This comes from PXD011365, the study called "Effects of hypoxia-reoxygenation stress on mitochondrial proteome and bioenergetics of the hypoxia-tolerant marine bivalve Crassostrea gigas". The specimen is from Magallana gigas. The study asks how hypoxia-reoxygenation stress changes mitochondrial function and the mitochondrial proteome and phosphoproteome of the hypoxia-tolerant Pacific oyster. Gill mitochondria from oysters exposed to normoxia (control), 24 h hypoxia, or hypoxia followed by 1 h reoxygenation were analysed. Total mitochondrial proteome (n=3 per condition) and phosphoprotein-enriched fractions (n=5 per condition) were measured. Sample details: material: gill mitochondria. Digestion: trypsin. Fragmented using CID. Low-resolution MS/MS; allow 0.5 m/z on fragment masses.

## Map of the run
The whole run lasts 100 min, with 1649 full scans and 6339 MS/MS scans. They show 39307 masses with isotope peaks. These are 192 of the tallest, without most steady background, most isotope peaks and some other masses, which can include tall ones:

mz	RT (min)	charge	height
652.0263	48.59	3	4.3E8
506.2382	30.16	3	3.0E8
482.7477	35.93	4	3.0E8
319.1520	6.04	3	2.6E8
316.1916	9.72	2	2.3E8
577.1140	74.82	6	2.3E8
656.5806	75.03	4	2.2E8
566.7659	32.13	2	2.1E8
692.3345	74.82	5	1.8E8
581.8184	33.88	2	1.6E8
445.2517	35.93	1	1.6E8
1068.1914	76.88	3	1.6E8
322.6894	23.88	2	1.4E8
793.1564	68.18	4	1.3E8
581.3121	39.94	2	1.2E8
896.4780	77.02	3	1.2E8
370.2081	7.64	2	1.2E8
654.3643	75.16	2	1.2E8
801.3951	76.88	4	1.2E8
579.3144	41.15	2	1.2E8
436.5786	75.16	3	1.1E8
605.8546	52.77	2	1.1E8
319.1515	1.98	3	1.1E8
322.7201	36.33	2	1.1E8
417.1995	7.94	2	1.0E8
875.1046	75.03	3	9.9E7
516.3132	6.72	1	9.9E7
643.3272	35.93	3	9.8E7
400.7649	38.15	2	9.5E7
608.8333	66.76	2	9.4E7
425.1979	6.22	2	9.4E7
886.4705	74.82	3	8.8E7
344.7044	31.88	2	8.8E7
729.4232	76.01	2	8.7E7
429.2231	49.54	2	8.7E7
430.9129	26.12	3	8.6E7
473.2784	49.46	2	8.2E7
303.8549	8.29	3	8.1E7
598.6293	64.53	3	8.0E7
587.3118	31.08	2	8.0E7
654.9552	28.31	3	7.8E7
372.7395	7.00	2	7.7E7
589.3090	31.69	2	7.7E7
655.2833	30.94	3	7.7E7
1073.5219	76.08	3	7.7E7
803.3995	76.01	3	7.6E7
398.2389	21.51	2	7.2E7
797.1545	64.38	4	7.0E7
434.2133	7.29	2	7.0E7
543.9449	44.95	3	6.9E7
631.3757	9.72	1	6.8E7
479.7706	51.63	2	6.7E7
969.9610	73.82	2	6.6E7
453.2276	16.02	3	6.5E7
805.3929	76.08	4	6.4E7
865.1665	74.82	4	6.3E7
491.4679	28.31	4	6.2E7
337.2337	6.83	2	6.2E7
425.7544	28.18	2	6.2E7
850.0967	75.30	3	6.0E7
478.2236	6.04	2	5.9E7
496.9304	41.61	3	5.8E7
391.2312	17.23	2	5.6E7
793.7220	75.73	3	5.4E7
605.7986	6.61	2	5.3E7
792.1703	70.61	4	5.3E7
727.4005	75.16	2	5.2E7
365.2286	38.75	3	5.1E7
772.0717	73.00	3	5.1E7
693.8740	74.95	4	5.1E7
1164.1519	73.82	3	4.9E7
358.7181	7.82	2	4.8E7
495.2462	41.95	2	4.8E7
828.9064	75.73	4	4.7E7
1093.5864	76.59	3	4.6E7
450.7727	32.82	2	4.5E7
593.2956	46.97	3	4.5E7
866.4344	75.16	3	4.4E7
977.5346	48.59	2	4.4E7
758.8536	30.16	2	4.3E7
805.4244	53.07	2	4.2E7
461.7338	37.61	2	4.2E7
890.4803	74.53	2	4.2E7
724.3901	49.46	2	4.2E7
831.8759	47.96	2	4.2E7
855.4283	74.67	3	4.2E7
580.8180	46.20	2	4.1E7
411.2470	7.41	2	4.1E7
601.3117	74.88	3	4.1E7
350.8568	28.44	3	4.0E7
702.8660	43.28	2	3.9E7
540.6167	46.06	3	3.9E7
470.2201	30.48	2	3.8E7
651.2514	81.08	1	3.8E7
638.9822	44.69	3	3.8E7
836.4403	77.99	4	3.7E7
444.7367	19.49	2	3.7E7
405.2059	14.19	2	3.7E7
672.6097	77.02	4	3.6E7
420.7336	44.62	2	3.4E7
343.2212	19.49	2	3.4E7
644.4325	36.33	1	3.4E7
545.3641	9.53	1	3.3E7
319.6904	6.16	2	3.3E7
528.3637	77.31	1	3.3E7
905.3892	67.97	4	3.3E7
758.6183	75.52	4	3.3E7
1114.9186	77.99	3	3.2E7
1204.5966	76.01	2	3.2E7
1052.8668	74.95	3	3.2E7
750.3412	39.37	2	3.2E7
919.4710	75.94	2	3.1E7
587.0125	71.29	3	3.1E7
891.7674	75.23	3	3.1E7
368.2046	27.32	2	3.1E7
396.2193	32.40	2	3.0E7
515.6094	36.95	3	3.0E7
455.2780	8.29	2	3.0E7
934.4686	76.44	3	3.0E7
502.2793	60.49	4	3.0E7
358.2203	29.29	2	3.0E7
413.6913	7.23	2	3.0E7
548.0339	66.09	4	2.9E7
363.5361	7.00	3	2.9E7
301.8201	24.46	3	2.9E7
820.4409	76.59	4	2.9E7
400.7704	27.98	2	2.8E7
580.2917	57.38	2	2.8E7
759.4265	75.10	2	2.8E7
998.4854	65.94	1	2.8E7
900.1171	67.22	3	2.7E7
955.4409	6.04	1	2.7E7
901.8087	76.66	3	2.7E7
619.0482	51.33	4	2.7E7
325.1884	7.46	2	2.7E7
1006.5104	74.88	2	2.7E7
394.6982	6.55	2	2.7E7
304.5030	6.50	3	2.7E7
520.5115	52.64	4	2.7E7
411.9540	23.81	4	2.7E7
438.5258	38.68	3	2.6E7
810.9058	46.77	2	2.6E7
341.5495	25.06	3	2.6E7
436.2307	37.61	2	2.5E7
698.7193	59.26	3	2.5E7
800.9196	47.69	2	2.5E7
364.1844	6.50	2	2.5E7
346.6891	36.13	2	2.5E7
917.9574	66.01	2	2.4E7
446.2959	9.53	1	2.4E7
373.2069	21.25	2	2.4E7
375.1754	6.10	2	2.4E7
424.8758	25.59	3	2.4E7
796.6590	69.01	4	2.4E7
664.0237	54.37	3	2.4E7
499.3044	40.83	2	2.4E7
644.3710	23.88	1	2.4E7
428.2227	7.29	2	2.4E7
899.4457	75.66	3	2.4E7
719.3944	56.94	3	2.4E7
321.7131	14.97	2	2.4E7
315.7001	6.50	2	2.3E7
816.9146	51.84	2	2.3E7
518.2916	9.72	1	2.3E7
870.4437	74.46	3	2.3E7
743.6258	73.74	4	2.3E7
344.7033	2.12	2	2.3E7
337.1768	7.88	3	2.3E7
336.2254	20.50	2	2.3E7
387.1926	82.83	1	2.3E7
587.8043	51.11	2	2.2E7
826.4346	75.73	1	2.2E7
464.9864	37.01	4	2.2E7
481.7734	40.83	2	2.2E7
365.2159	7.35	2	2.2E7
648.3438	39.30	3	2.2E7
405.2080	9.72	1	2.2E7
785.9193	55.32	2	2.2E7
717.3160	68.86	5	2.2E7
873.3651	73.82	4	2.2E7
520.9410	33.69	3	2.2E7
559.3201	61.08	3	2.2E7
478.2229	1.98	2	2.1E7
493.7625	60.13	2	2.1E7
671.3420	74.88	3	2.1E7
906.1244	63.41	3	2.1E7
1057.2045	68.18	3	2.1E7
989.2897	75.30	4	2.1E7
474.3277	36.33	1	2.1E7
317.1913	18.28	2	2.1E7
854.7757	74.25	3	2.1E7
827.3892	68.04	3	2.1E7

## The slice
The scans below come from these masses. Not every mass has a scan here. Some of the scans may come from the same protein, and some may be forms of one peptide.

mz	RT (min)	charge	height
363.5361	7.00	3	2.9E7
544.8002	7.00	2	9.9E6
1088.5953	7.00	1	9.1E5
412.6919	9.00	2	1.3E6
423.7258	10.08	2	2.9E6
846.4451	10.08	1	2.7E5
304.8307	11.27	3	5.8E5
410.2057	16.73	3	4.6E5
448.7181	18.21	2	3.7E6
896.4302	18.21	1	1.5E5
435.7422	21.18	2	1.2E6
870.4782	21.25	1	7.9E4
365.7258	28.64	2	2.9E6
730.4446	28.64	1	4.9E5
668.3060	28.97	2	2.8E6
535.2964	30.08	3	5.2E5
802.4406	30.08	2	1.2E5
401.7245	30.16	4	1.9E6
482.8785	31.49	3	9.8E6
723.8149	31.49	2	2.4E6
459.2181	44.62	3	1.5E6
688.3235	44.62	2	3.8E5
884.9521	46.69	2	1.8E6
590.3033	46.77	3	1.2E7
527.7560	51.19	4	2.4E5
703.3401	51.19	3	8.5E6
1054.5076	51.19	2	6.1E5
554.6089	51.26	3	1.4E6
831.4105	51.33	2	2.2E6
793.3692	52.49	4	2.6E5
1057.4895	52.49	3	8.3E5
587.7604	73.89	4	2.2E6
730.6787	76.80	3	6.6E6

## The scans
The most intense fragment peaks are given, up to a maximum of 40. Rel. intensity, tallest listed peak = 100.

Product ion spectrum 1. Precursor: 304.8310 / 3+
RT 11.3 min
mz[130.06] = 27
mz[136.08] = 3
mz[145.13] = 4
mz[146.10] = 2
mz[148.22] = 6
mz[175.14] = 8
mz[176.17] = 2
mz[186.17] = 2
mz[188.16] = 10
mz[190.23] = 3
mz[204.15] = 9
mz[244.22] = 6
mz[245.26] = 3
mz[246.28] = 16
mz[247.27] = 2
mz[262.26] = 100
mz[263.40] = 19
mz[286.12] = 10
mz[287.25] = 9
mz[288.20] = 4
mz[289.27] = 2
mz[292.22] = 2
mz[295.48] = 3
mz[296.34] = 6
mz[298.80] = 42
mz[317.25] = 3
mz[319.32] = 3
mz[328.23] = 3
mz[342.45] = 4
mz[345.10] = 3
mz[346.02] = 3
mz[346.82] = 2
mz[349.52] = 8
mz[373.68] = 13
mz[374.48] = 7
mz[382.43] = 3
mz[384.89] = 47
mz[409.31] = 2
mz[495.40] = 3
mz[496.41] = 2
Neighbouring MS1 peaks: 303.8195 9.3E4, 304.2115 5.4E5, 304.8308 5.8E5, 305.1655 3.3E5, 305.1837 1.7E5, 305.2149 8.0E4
Fragment matches: 328.23 [y5^2] | 384.89 [y6^2 +L] | 286.12 [y7^3 +S] | 145.13 [b2 +GS] | 298.80 [precursor-H2O^3]
Peptide matches:
1. GSLEIHEK - 25%
Protein: Phosphatidylinositol transfer protein N-terminal domain-containing protein (A0A8W8KIJ1, Magallana gigas), if the peptide is right

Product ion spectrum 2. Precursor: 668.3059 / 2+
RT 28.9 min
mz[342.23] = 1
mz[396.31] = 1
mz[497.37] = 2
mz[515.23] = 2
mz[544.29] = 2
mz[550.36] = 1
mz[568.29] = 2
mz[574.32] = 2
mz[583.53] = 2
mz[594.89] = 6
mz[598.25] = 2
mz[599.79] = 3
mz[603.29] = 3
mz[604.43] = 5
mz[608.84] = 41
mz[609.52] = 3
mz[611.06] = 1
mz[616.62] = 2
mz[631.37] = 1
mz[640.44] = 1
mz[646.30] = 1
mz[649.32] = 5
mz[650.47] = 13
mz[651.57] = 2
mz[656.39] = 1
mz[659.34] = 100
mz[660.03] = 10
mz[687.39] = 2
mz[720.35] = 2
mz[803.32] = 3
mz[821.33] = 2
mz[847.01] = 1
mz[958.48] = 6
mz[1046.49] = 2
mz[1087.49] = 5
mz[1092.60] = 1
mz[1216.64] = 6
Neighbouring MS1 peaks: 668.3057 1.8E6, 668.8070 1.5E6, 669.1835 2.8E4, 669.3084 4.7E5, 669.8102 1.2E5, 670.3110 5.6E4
Fragment matches: 515.23 [y4] | 687.39 [y6 +AT] | 649.32 [b6] | 720.35 [b7 +A] | 821.33 [b8 +T] | 958.48 [b9 +H] | 1087.49 [b10 +E] | 544.29 [b10^2] | 1216.64 [b11 +E] | 608.84 [b11^2] | 574.32 [y10-H2O^2] | 803.32 [b8-H2O] | 659.34 [precursor-H2O^2] | 660.03 [precursor-NH3^2]
Peptide matches:
1. VAYSEVATHEET - 99%
Protein: VWFD domain-containing protein (A0A8W8J1J2, Magallana gigas)

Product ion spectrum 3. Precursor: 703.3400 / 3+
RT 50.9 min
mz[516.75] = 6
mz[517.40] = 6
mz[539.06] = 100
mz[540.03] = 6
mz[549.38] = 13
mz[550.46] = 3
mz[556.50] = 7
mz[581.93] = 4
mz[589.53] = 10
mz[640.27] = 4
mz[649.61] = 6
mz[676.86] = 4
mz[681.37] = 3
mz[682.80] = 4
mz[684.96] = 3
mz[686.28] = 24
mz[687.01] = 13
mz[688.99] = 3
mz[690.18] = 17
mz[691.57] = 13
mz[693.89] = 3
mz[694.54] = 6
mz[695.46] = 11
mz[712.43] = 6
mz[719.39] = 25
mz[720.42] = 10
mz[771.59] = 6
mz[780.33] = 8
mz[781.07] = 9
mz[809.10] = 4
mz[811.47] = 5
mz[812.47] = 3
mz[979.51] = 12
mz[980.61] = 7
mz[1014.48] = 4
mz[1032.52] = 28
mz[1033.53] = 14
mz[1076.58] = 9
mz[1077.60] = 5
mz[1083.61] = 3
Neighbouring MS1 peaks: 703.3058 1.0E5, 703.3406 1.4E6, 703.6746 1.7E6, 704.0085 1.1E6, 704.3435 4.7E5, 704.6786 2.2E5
Fragment matches: 549.38 [y5] | 712.43 [y6 +Y] | 811.47 [y7 +V] | 979.51 [y9 +PA] | 1076.58 [y10 +P] | 539.06 [y10^2] | 589.53 [y11^2 +T] | 695.46 [y13^2 +PD] | 719.39 [b6] | 1032.52 [b9 +PDT] | 516.75 [b9^2] | 780.33 [b14^2] | 809.10 [b15^2 +G] | 1014.48 [b9-H2O] | 690.18 [b13-H2O^2] | 550.46 [y5 M+1] | 720.42 [b6 M+1] | 812.47 [y7 M+1] | 980.61 [y9 M+1] | 1033.53 [b9 M+1] | 1077.60 [y10 M+1]
Peptide matches:
1. AHFTYVPDTPPAVYGDTTR - 90%
Protein: 2-oxoisovalerate dehydrogenase subunit beta, mitochondrial (CGI_10011089, K1QL54, Magallana gigas)

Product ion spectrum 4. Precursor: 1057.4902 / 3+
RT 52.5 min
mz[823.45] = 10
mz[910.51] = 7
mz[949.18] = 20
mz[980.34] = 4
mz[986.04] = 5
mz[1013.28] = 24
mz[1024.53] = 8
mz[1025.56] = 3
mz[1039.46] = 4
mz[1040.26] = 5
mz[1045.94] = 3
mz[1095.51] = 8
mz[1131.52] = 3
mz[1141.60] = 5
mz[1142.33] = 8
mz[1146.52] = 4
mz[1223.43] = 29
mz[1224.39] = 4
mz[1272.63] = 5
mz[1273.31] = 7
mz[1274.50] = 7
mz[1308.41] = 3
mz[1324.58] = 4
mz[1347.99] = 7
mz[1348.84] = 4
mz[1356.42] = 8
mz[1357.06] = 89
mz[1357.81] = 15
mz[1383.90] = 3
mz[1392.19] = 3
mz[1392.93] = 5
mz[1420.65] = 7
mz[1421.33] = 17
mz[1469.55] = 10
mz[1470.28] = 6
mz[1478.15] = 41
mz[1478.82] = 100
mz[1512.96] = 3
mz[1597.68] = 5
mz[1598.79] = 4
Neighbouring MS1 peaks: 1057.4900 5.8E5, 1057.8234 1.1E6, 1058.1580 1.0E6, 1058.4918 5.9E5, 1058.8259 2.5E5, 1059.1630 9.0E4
Fragment matches: 823.45 [y7] | 910.51 [y8 +S] | 1024.53 [y9 +N] | 1095.51 [y10 +A] | 1324.58 [y12 +TQ] | 1597.68 [y14 +SW] | 949.18 [y17^2 +PSD] | 1013.28 [y18^2 +K] | 1141.60 [y21^2 +SAV] | 1272.63 [y23^2 +VY] | 1308.41 [y24^2 +A] | 1357.06 [y25^2 +P] | 1392.19 [y26^2 +A] | 1420.65 [y27^2 +G] | 1478.15 [y28^2 +N[+0.9840]] | 1146.52 [b12] | 1512.96 [b29^2] | 1469.55 [y28-H2O^2 or y28-NH3^2] | 1025.56 [y9 M+1] | 1598.79 [y14 M+1]
Peptide matches:
1. SQN[+0.9840]GAPAVYSAVKPSDSWTQANSPTGYEEK - 95%
Protein: Uncharacterized protein (CGI_10006212, K1PVM7, Magallana gigas)

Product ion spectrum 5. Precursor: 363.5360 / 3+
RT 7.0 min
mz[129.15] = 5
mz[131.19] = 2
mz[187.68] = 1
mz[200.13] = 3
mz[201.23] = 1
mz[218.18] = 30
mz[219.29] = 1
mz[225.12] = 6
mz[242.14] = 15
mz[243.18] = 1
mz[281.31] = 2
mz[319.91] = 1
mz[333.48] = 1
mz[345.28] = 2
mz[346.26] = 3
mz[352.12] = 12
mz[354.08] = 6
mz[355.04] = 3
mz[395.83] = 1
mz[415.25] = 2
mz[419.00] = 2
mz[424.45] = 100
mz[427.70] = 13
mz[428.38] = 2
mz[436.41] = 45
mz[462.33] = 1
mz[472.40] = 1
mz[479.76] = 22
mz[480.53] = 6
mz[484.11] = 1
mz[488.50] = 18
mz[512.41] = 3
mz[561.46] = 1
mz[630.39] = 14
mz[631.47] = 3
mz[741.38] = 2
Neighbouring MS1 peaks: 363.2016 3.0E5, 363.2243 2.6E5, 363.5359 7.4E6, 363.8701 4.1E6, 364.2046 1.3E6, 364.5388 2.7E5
Fragment matches: 218.18 [y2 +AK] | 424.45 [y8^2] | 488.50 [y9^2 +Q] | 242.14 [b2 +LQ] | 436.41 [b8^2] | 129.15 [y1-H2O] | 200.13 [y2-H2O] | 415.25 [y8-H2O^2] | 225.12 [b2-NH3] | 427.70 [b8-NH3^2 or b8-H2O^2]
Peptide matches:
1. LQGTKVEDAK - 99%
Protein: Succinate--CoA ligase [ADP-forming] subunit beta, mitochondrial (CGI_10016417, K1QCQ5, Magallana gigas)

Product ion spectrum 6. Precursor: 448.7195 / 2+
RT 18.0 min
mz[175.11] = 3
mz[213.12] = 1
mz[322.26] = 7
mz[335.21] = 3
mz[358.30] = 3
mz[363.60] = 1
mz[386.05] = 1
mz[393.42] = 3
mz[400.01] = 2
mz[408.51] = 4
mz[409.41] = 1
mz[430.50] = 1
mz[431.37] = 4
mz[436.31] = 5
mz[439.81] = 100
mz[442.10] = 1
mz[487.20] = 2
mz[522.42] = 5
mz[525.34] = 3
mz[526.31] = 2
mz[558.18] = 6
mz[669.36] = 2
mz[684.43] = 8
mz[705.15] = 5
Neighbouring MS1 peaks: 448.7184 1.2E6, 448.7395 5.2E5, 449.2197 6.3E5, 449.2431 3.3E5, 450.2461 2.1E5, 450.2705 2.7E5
Fragment matches: 175.11 [y1 +R] | 322.26 [y2 +F] | 393.42 [y3 +A] | 522.42 [y4 +E] | 669.36 [y5 +M[+15.9949]] | 335.21 [y5^2] | 358.30 [b3-NH3] | 487.20 [b4-NH3] | 558.18 [b5-NH3] | 439.81 [precursor-H2O^2]
Peptide matches:
1. QVM[+15.9949]EAFR - 99%
Protein: Succinate--CoA ligase [ADP-forming] subunit beta, mitochondrial (CGI_10016417, K1QCQ5, Magallana gigas)

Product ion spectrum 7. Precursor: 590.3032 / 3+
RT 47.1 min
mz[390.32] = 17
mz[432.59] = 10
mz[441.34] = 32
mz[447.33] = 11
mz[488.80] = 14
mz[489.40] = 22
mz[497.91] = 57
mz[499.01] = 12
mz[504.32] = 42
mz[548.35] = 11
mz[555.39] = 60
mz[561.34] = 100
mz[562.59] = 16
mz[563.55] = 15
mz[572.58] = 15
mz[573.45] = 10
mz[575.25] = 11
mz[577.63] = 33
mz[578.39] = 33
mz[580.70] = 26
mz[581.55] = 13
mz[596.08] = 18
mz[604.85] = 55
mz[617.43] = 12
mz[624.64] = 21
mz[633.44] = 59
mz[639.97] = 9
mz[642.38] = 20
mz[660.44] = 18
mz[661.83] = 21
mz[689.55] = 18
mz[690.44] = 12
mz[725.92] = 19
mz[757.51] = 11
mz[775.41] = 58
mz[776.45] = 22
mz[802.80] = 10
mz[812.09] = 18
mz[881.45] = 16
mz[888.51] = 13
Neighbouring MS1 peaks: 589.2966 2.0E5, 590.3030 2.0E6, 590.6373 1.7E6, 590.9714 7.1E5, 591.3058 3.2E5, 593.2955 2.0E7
Fragment matches: 390.32 [y4] | 447.33 [y5 +G] | 504.32 [y6 +G] | 561.34 [y7 +G] | 660.44 [y8 +V] | 775.41 [y9 +D] | 888.51 [y10 +L] | 575.25 [y12^2 +NF] | 881.45 [b9] | 441.34 [b9^2] | 497.91 [b10^2 +L] | 555.39 [b11^2 +D] | 604.85 [b12^2 +V] | 633.44 [b13^2 +G] | 661.83 [b14^2 +G] | 725.92 [b16^2 +GA] | 812.09 [b18^2 +TA] | 642.38 [y8-H2O] | 488.80 [b10-H2O^2]
Peptide matches:
1. LHGGSPANFLDVGGGATAK - 99%
Protein: Succinate--CoA ligase [ADP-forming] subunit beta, mitochondrial (CGI_10016417, K1QCQ5, Magallana gigas)

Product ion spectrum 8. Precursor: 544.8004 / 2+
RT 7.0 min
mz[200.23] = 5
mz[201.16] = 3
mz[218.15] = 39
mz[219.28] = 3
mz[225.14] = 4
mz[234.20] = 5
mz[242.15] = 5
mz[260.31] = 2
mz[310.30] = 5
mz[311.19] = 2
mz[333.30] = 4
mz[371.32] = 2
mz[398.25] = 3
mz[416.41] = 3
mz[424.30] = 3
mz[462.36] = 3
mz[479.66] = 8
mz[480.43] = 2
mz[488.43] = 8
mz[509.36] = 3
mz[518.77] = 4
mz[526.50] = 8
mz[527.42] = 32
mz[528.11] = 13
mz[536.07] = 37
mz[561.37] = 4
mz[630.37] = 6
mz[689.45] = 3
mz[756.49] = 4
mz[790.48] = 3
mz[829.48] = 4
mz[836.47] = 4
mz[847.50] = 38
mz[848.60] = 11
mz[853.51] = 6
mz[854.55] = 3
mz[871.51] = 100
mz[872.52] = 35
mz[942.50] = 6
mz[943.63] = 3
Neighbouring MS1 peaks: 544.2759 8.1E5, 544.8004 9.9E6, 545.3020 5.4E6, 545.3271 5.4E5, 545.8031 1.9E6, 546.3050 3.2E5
The same neutral mass as scan 5, in a different charge state and at about the same time. The peaks in common include that scan's b2, y2, y8^2 and y9^2.
Fragment matches: 218.15 [y2 +AK] | 333.30 [y3 +D] | 462.36 [y4 +E] | 561.37 [y5 +V] | 689.45 [y6 +K] | 790.48 [y7 +T] | 847.50 [y8 +G] | 424.30 [y8^2] | 488.43 [y9^2 +Q] | 242.15 [b2 +LQ] | 756.49 [b7] | 871.51 [b8 +D] | 942.50 [b9 +A] | 200.23 [y2-H2O] | 829.48 [y8-H2O] | 225.14 [b2-NH3] | 853.51 [b8-H2O] | 479.66 [y9-H2O^2 or y9-NH3^2] | 536.07 [precursor-H2O^2] | 848.60 [y8 M+1] | 872.52 [b8 M+1] | 943.63 [b9 M+1]
Peptide matches:
1. LQGTKVEDAK - 99%
Protein: Succinate--CoA ligase [ADP-forming] subunit beta, mitochondrial (CGI_10016417, K1QCQ5, Magallana gigas)

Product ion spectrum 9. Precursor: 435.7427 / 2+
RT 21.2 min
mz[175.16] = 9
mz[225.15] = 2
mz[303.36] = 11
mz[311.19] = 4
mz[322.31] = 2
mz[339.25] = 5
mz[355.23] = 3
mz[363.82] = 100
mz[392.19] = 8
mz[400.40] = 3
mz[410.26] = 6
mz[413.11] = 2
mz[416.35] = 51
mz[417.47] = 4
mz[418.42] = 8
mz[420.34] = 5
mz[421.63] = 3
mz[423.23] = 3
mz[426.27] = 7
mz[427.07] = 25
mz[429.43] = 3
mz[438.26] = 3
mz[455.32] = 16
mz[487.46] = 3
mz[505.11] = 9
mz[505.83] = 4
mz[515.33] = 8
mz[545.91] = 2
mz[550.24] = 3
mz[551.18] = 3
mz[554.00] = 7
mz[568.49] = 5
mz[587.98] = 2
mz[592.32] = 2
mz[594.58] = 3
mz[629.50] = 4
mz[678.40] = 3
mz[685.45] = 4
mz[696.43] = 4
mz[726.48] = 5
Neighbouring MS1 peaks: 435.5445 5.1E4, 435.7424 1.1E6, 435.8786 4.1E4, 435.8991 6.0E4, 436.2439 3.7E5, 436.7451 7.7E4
Fragment matches: 175.16 [y1 +R] | 303.36 [y2 +Q] | 416.35 [y3 +L] | 515.33 [y4 +V] | 629.50 [y5 +N] | 726.48 [y6 +P] | 363.82 [y6^2] | 455.32 [b5] | 568.49 [b6 +L] | 696.43 [b7 +Q] | 339.25 [b4-NH3] | 438.26 [b5-NH3] | 678.40 [b7-H2O] | 427.07 [precursor-H2O^2] | 417.47 [y3 M+1]
Peptide matches:
1. SGPNVLQR - 99%
Protein: Methyltransferase domain-containing protein (A0A8W8NZB2, Magallana gigas)

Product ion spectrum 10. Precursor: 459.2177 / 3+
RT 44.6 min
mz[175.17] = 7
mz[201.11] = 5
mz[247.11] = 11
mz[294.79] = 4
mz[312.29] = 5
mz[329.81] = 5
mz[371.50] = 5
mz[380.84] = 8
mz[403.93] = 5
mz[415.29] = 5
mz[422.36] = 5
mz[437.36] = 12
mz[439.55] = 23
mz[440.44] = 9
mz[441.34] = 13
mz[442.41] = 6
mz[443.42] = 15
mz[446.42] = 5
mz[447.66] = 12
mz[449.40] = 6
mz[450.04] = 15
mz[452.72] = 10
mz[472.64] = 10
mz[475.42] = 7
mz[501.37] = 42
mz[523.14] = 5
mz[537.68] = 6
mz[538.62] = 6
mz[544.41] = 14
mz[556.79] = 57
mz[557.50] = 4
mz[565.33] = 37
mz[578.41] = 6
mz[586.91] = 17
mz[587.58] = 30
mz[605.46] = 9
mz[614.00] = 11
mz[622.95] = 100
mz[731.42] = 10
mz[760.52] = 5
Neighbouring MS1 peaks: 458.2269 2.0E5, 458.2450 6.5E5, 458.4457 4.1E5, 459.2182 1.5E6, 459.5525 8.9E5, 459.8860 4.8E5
Fragment matches: 175.17 [y1 +R] | 312.29 [y2 +H] | 475.42 [y3 +Y] | 294.79 [y4^2 +L] | 760.52 [y6 +GD] | 380.84 [y6^2] | 437.36 [y7^2 +L] | 472.64 [y8^2 +A] | 501.37 [y9^2 +G] | 565.33 [y10^2 +Q] | 622.95 [y11^2 +D] | 247.11 [b2 +MD] | 614.00 [y11-H2O^2]
Peptide matches:
1. MDQGALGDLYHR - 99%
Protein: Methyltransferase domain-containing protein (A0A8W8NZB2, Magallana gigas)

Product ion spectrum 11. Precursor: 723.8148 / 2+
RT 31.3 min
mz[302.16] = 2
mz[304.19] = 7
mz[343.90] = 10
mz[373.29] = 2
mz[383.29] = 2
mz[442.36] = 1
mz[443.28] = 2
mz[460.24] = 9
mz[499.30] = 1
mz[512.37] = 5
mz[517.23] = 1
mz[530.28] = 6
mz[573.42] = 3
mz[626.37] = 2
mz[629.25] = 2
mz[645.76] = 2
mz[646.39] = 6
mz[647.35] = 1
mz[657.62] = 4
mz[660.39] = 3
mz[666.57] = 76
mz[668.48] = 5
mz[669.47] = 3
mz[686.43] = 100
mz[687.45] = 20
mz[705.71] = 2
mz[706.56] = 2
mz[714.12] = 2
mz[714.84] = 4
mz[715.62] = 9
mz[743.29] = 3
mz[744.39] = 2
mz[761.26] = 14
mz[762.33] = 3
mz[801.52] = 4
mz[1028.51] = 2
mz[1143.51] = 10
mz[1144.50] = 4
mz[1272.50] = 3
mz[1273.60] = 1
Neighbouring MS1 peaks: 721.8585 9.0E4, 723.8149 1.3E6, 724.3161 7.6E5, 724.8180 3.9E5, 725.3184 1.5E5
Fragment matches: 304.19 [y2 +ER] | 686.43 [y5 +PRE] | 343.90 [y5^2] | 801.52 [y6 +D] | 573.42 [y9^2 +SQE] | 666.57 [y10^2 +W] | 302.16 [b2 +DW] | 517.23 [b4 +SQ] | 646.39 [b5 +E] | 761.26 [b6 +D] | 1143.51 [b9 +PRE] | 1272.50 [b10 +E] | 668.48 [y5-H2O] | 629.25 [b5-NH3] | 743.29 [b6-H2O] | 714.84 [precursor-H2O^2] | 715.62 [precursor-NH3^2] | 647.35 [b5 M+1] | 687.45 [y5 M+1] | 762.33 [b6 M+1] | 1144.50 [b9 M+1] | 1273.60 [b10 M+1]
Peptide matches:
1. DWSQEDPREER - 99%
Protein: Succinate--CoA ligase [ADP-forming] subunit beta, mitochondrial (CGI_10016417, K1QCQ5, Magallana gigas)

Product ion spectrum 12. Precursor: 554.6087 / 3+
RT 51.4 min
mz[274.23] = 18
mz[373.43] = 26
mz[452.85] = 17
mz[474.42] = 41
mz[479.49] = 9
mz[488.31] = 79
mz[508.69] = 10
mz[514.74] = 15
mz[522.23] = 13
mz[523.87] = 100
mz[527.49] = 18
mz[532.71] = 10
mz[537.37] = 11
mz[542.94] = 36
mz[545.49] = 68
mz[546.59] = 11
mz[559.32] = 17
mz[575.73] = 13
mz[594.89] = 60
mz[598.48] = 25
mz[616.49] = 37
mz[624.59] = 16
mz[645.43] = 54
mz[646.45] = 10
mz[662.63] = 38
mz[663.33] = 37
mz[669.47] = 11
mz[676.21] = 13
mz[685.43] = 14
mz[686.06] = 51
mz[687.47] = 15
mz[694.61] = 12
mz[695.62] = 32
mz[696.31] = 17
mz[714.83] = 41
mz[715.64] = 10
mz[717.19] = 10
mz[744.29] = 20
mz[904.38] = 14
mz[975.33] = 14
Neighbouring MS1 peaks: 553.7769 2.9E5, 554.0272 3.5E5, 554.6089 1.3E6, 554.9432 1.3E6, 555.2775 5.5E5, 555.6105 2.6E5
Fragment matches: 274.23 [y2 +VR] | 373.43 [y3 +V] | 474.42 [y4 +T] | 545.49 [y5 +A] | 616.49 [y6 +A] | 687.47 [y7 +A] | 676.21 [b6] | 904.38 [b8 +LD] | 452.85 [b8^2] | 488.31 [b9^2 +A] | 523.87 [b10^2 +A] | 559.32 [b11^2 +A] | 594.89 [b12^2 +A] | 645.43 [b13^2 +T] | 527.49 [y5-H2O] | 598.48 [y6-H2O] | 669.47 [y7-H2O] | 479.49 [b9-H2O^2] | 686.06 [b14-H2O^2] | 546.59 [y5 M+1]
Peptide matches:
1. IM[+15.9949]ADDNLDAAAATVVR - 99%
Protein: Succinate--CoA ligase [ADP-forming] subunit beta, mitochondrial (CGI_10016417, K1QCQ5, Magallana gigas)

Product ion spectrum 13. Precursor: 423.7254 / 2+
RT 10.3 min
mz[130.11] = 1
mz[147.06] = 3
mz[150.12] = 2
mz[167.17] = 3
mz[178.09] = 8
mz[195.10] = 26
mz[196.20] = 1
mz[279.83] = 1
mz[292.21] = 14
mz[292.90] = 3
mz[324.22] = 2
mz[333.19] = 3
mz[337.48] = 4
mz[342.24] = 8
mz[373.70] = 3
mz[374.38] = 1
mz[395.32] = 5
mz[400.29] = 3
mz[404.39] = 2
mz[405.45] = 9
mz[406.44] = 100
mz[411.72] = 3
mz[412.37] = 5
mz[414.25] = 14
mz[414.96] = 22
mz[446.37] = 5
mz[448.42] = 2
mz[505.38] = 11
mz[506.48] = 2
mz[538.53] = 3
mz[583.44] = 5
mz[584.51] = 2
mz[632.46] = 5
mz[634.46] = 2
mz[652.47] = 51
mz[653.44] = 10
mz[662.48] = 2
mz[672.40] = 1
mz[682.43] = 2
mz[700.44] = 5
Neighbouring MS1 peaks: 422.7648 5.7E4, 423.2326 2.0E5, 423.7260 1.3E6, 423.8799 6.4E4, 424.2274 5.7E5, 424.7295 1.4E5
Fragment matches: 147.06 [y1 +K] | 404.39 [y4 +SGL] | 505.38 [y5 +T] | 652.47 [y6 +F] | 395.32 [y7^2 +H] | 195.10 [b2 +GH] | 342.24 [b3 +F] | 700.44 [b7] | 178.09 [b2-NH3] | 324.22 [b3-H2O] | 682.43 [b7-H2O] | 167.17 [a2] | 414.96 [precursor-H2O^2] | 506.48 [y5 M+1] | 653.44 [y6 M+1]
Peptide matches:
1. GHFTSGLK - 90%
Protein: Succinate--CoA ligase [ADP-forming] subunit beta, mitochondrial (CGI_10016417, K1QCQ5, Magallana gigas)

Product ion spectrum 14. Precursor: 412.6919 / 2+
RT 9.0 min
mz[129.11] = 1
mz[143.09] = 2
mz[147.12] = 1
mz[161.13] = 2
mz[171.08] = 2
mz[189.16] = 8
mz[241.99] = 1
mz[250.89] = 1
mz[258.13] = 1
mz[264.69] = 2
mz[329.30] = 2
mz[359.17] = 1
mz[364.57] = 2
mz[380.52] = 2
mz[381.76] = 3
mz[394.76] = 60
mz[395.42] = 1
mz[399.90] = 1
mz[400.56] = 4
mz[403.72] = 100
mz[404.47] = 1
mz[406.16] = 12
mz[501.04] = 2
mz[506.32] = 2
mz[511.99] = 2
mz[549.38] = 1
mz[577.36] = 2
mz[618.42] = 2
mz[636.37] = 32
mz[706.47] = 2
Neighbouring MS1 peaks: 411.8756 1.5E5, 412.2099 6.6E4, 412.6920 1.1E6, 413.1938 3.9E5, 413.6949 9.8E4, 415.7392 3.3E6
Fragment matches: 636.37 [y5] | 189.16 [b2 +ST] | 618.42 [y5-H2O] | 403.72 [precursor-H2O^2]
Peptide matches:
1. STSEWSK - 60%
Protein: VWFD domain-containing protein (A0A8W8J1J2, Magallana gigas), if the peptide is right

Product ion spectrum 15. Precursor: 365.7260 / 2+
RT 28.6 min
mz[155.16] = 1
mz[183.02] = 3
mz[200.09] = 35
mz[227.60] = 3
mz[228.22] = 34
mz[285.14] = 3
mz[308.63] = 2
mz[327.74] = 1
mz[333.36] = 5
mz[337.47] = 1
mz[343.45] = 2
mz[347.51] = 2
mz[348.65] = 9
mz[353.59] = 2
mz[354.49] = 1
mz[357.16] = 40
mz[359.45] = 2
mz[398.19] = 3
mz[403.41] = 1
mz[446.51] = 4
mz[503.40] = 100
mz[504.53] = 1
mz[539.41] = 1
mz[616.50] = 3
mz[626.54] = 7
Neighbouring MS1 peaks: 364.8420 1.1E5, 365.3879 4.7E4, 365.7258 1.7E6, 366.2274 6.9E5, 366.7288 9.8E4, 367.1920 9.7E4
Fragment matches: 333.36 [y3 +SVK] | 446.51 [y4 +I] | 503.40 [y5 +G] | 616.50 [y6 +L] | 228.22 [b2 +NL] | 285.14 [b3 +G] | 398.19 [b4 +I] | 200.09 [a2] | 357.16 [precursor-H2O^2] | 504.53 [y5 M+1]
Peptide matches:
1. NLGISVK - 95%
Protein: Uncharacterized protein (A0A8W8LS96, Magallana gigas)

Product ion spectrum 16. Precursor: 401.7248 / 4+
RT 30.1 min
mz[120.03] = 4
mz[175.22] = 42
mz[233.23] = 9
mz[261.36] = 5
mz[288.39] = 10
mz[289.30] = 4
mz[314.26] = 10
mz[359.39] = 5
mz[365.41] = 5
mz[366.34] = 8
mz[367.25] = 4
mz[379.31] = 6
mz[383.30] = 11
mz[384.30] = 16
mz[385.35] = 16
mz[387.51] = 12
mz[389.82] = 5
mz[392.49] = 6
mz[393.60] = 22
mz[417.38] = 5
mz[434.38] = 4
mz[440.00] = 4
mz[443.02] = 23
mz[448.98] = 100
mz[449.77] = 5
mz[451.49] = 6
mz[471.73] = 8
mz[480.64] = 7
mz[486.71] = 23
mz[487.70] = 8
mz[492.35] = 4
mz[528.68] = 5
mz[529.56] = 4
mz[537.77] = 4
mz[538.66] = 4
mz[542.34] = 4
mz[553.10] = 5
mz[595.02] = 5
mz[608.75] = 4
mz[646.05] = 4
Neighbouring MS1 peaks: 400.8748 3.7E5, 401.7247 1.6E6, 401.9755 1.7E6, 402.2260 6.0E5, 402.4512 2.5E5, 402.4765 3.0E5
Fragment matches: 175.22 [y1 +R] | 288.39 [y2 +I] | 417.38 [y3 +E] | 387.51 [y6^2 +KDI] | 451.49 [y7^2 +Q] | 448.98 [y11^3] | 486.71 [y12^3 +I] | 261.36 [b2 +FI] | 233.23 [a2]
Peptide matches:
1. FIKEANQKDIEIR - 98%
Protein: Uncharacterized protein (A0A8W8LS96, Magallana gigas)

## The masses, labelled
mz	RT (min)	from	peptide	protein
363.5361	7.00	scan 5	LQGTKVEDAK	Succinate--CoA ligase [ADP-forming] subunit beta, mitochondrial (K1QCQ5)
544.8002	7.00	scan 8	LQGTKVEDAK	Succinate--CoA ligase [ADP-forming] subunit beta, mitochondrial (K1QCQ5)
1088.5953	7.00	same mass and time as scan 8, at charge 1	LQGTKVEDAK	Succinate--CoA ligase [ADP-forming] subunit beta, mitochondrial (K1QCQ5)
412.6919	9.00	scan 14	STSEWSK (uncertain)	VWFD domain-containing protein (A0A8W8J1J2), if the peptide is right
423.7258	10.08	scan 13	GHFTSGLK	Succinate--CoA ligase [ADP-forming] subunit beta, mitochondrial (K1QCQ5)
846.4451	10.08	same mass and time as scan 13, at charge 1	GHFTSGLK	Succinate--CoA ligase [ADP-forming] subunit beta, mitochondrial (K1QCQ5)
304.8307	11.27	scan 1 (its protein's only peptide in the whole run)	GSLEIHEK (only a guess)	Phosphatidylinositol transfer protein N-terminal domain-containing protein (A0A8W8KIJ1), if the peptide is right (rests on one peptide)
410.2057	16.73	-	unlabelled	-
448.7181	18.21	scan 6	QVM[+15.9949]EAFR	Succinate--CoA ligase [ADP-forming] subunit beta, mitochondrial (K1QCQ5)
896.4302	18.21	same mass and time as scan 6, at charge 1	QVM[+15.9949]EAFR	Succinate--CoA ligase [ADP-forming] subunit beta, mitochondrial (K1QCQ5)
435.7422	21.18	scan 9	SGPNVLQR	Methyltransferase domain-containing protein (A0A8W8NZB2)
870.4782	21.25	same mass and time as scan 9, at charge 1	SGPNVLQR	Methyltransferase domain-containing protein (A0A8W8NZB2)
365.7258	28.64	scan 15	NLGISVK	Uncharacterized protein (A0A8W8LS96)
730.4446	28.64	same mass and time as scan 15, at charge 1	NLGISVK	Uncharacterized protein (A0A8W8LS96)
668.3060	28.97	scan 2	VAYSEVATHEET	VWFD domain-containing protein (A0A8W8J1J2)
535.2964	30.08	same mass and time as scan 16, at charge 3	FIKEANQKDIEIR	Uncharacterized protein (A0A8W8LS96)
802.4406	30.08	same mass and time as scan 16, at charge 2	FIKEANQKDIEIR	Uncharacterized protein (A0A8W8LS96)
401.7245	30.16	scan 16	FIKEANQKDIEIR	Uncharacterized protein (A0A8W8LS96)
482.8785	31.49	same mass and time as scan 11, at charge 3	DWSQEDPREER	Succinate--CoA ligase [ADP-forming] subunit beta, mitochondrial (K1QCQ5)
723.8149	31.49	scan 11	DWSQEDPREER	Succinate--CoA ligase [ADP-forming] subunit beta, mitochondrial (K1QCQ5)
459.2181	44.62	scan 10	MDQGALGDLYHR	Methyltransferase domain-containing protein (A0A8W8NZB2)
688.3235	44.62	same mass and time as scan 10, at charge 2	MDQGALGDLYHR	Methyltransferase domain-containing protein (A0A8W8NZB2)
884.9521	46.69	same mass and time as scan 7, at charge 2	LHGGSPANFLDVGGGATAK	Succinate--CoA ligase [ADP-forming] subunit beta, mitochondrial (K1QCQ5)
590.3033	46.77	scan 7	LHGGSPANFLDVGGGATAK	Succinate--CoA ligase [ADP-forming] subunit beta, mitochondrial (K1QCQ5)
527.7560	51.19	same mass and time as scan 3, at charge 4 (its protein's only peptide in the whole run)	AHFTYVPDTPPAVYGDTTR	2-oxoisovalerate dehydrogenase subunit beta, mitochondrial (K1QL54) (rests on one peptide)
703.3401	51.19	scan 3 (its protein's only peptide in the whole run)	AHFTYVPDTPPAVYGDTTR	2-oxoisovalerate dehydrogenase subunit beta, mitochondrial (K1QL54) (rests on one peptide)
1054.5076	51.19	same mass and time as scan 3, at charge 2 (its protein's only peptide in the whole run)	AHFTYVPDTPPAVYGDTTR	2-oxoisovalerate dehydrogenase subunit beta, mitochondrial (K1QL54) (rests on one peptide)
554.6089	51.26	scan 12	IM[+15.9949]ADDNLDAAAATVVR	Succinate--CoA ligase [ADP-forming] subunit beta, mitochondrial (K1QCQ5)
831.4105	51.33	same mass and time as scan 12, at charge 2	IM[+15.9949]ADDNLDAAAATVVR	Succinate--CoA ligase [ADP-forming] subunit beta, mitochondrial (K1QCQ5)
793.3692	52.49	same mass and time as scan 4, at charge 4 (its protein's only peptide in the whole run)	SQN[+0.9840]GAPAVYSAVKPSDSWTQANSPTGYEEK	Uncharacterized protein (K1PVM7) (rests on one peptide)
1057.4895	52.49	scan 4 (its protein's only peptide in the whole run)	SQN[+0.9840]GAPAVYSAVKPSDSWTQANSPTGYEEK	Uncharacterized protein (K1PVM7) (rests on one peptide)
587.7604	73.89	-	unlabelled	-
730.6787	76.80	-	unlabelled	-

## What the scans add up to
- Scans 5, 6, 7, 8, 11, 12 and 13: 6 peptides of Succinate--CoA ligase [ADP-forming] subunit beta, mitochondrial (CGI_10016417, K1QCQ5, Magallana gigas). These scans cover residues 98-105, 282-292, 326-351, 397-406 and 416-431 of its 452 residues.
- Scans 9 and 10: 2 peptides of Methyltransferase domain-containing protein (A0A8W8NZB2, Magallana gigas). These scans cover residues 25-32 and 85-96 of its 313 residues.
- Scans 15 and 16: 2 peptides of Uncharacterized protein (A0A8W8LS96, Magallana gigas). These scans cover residues 128-134 and 220-232 of its 275 residues.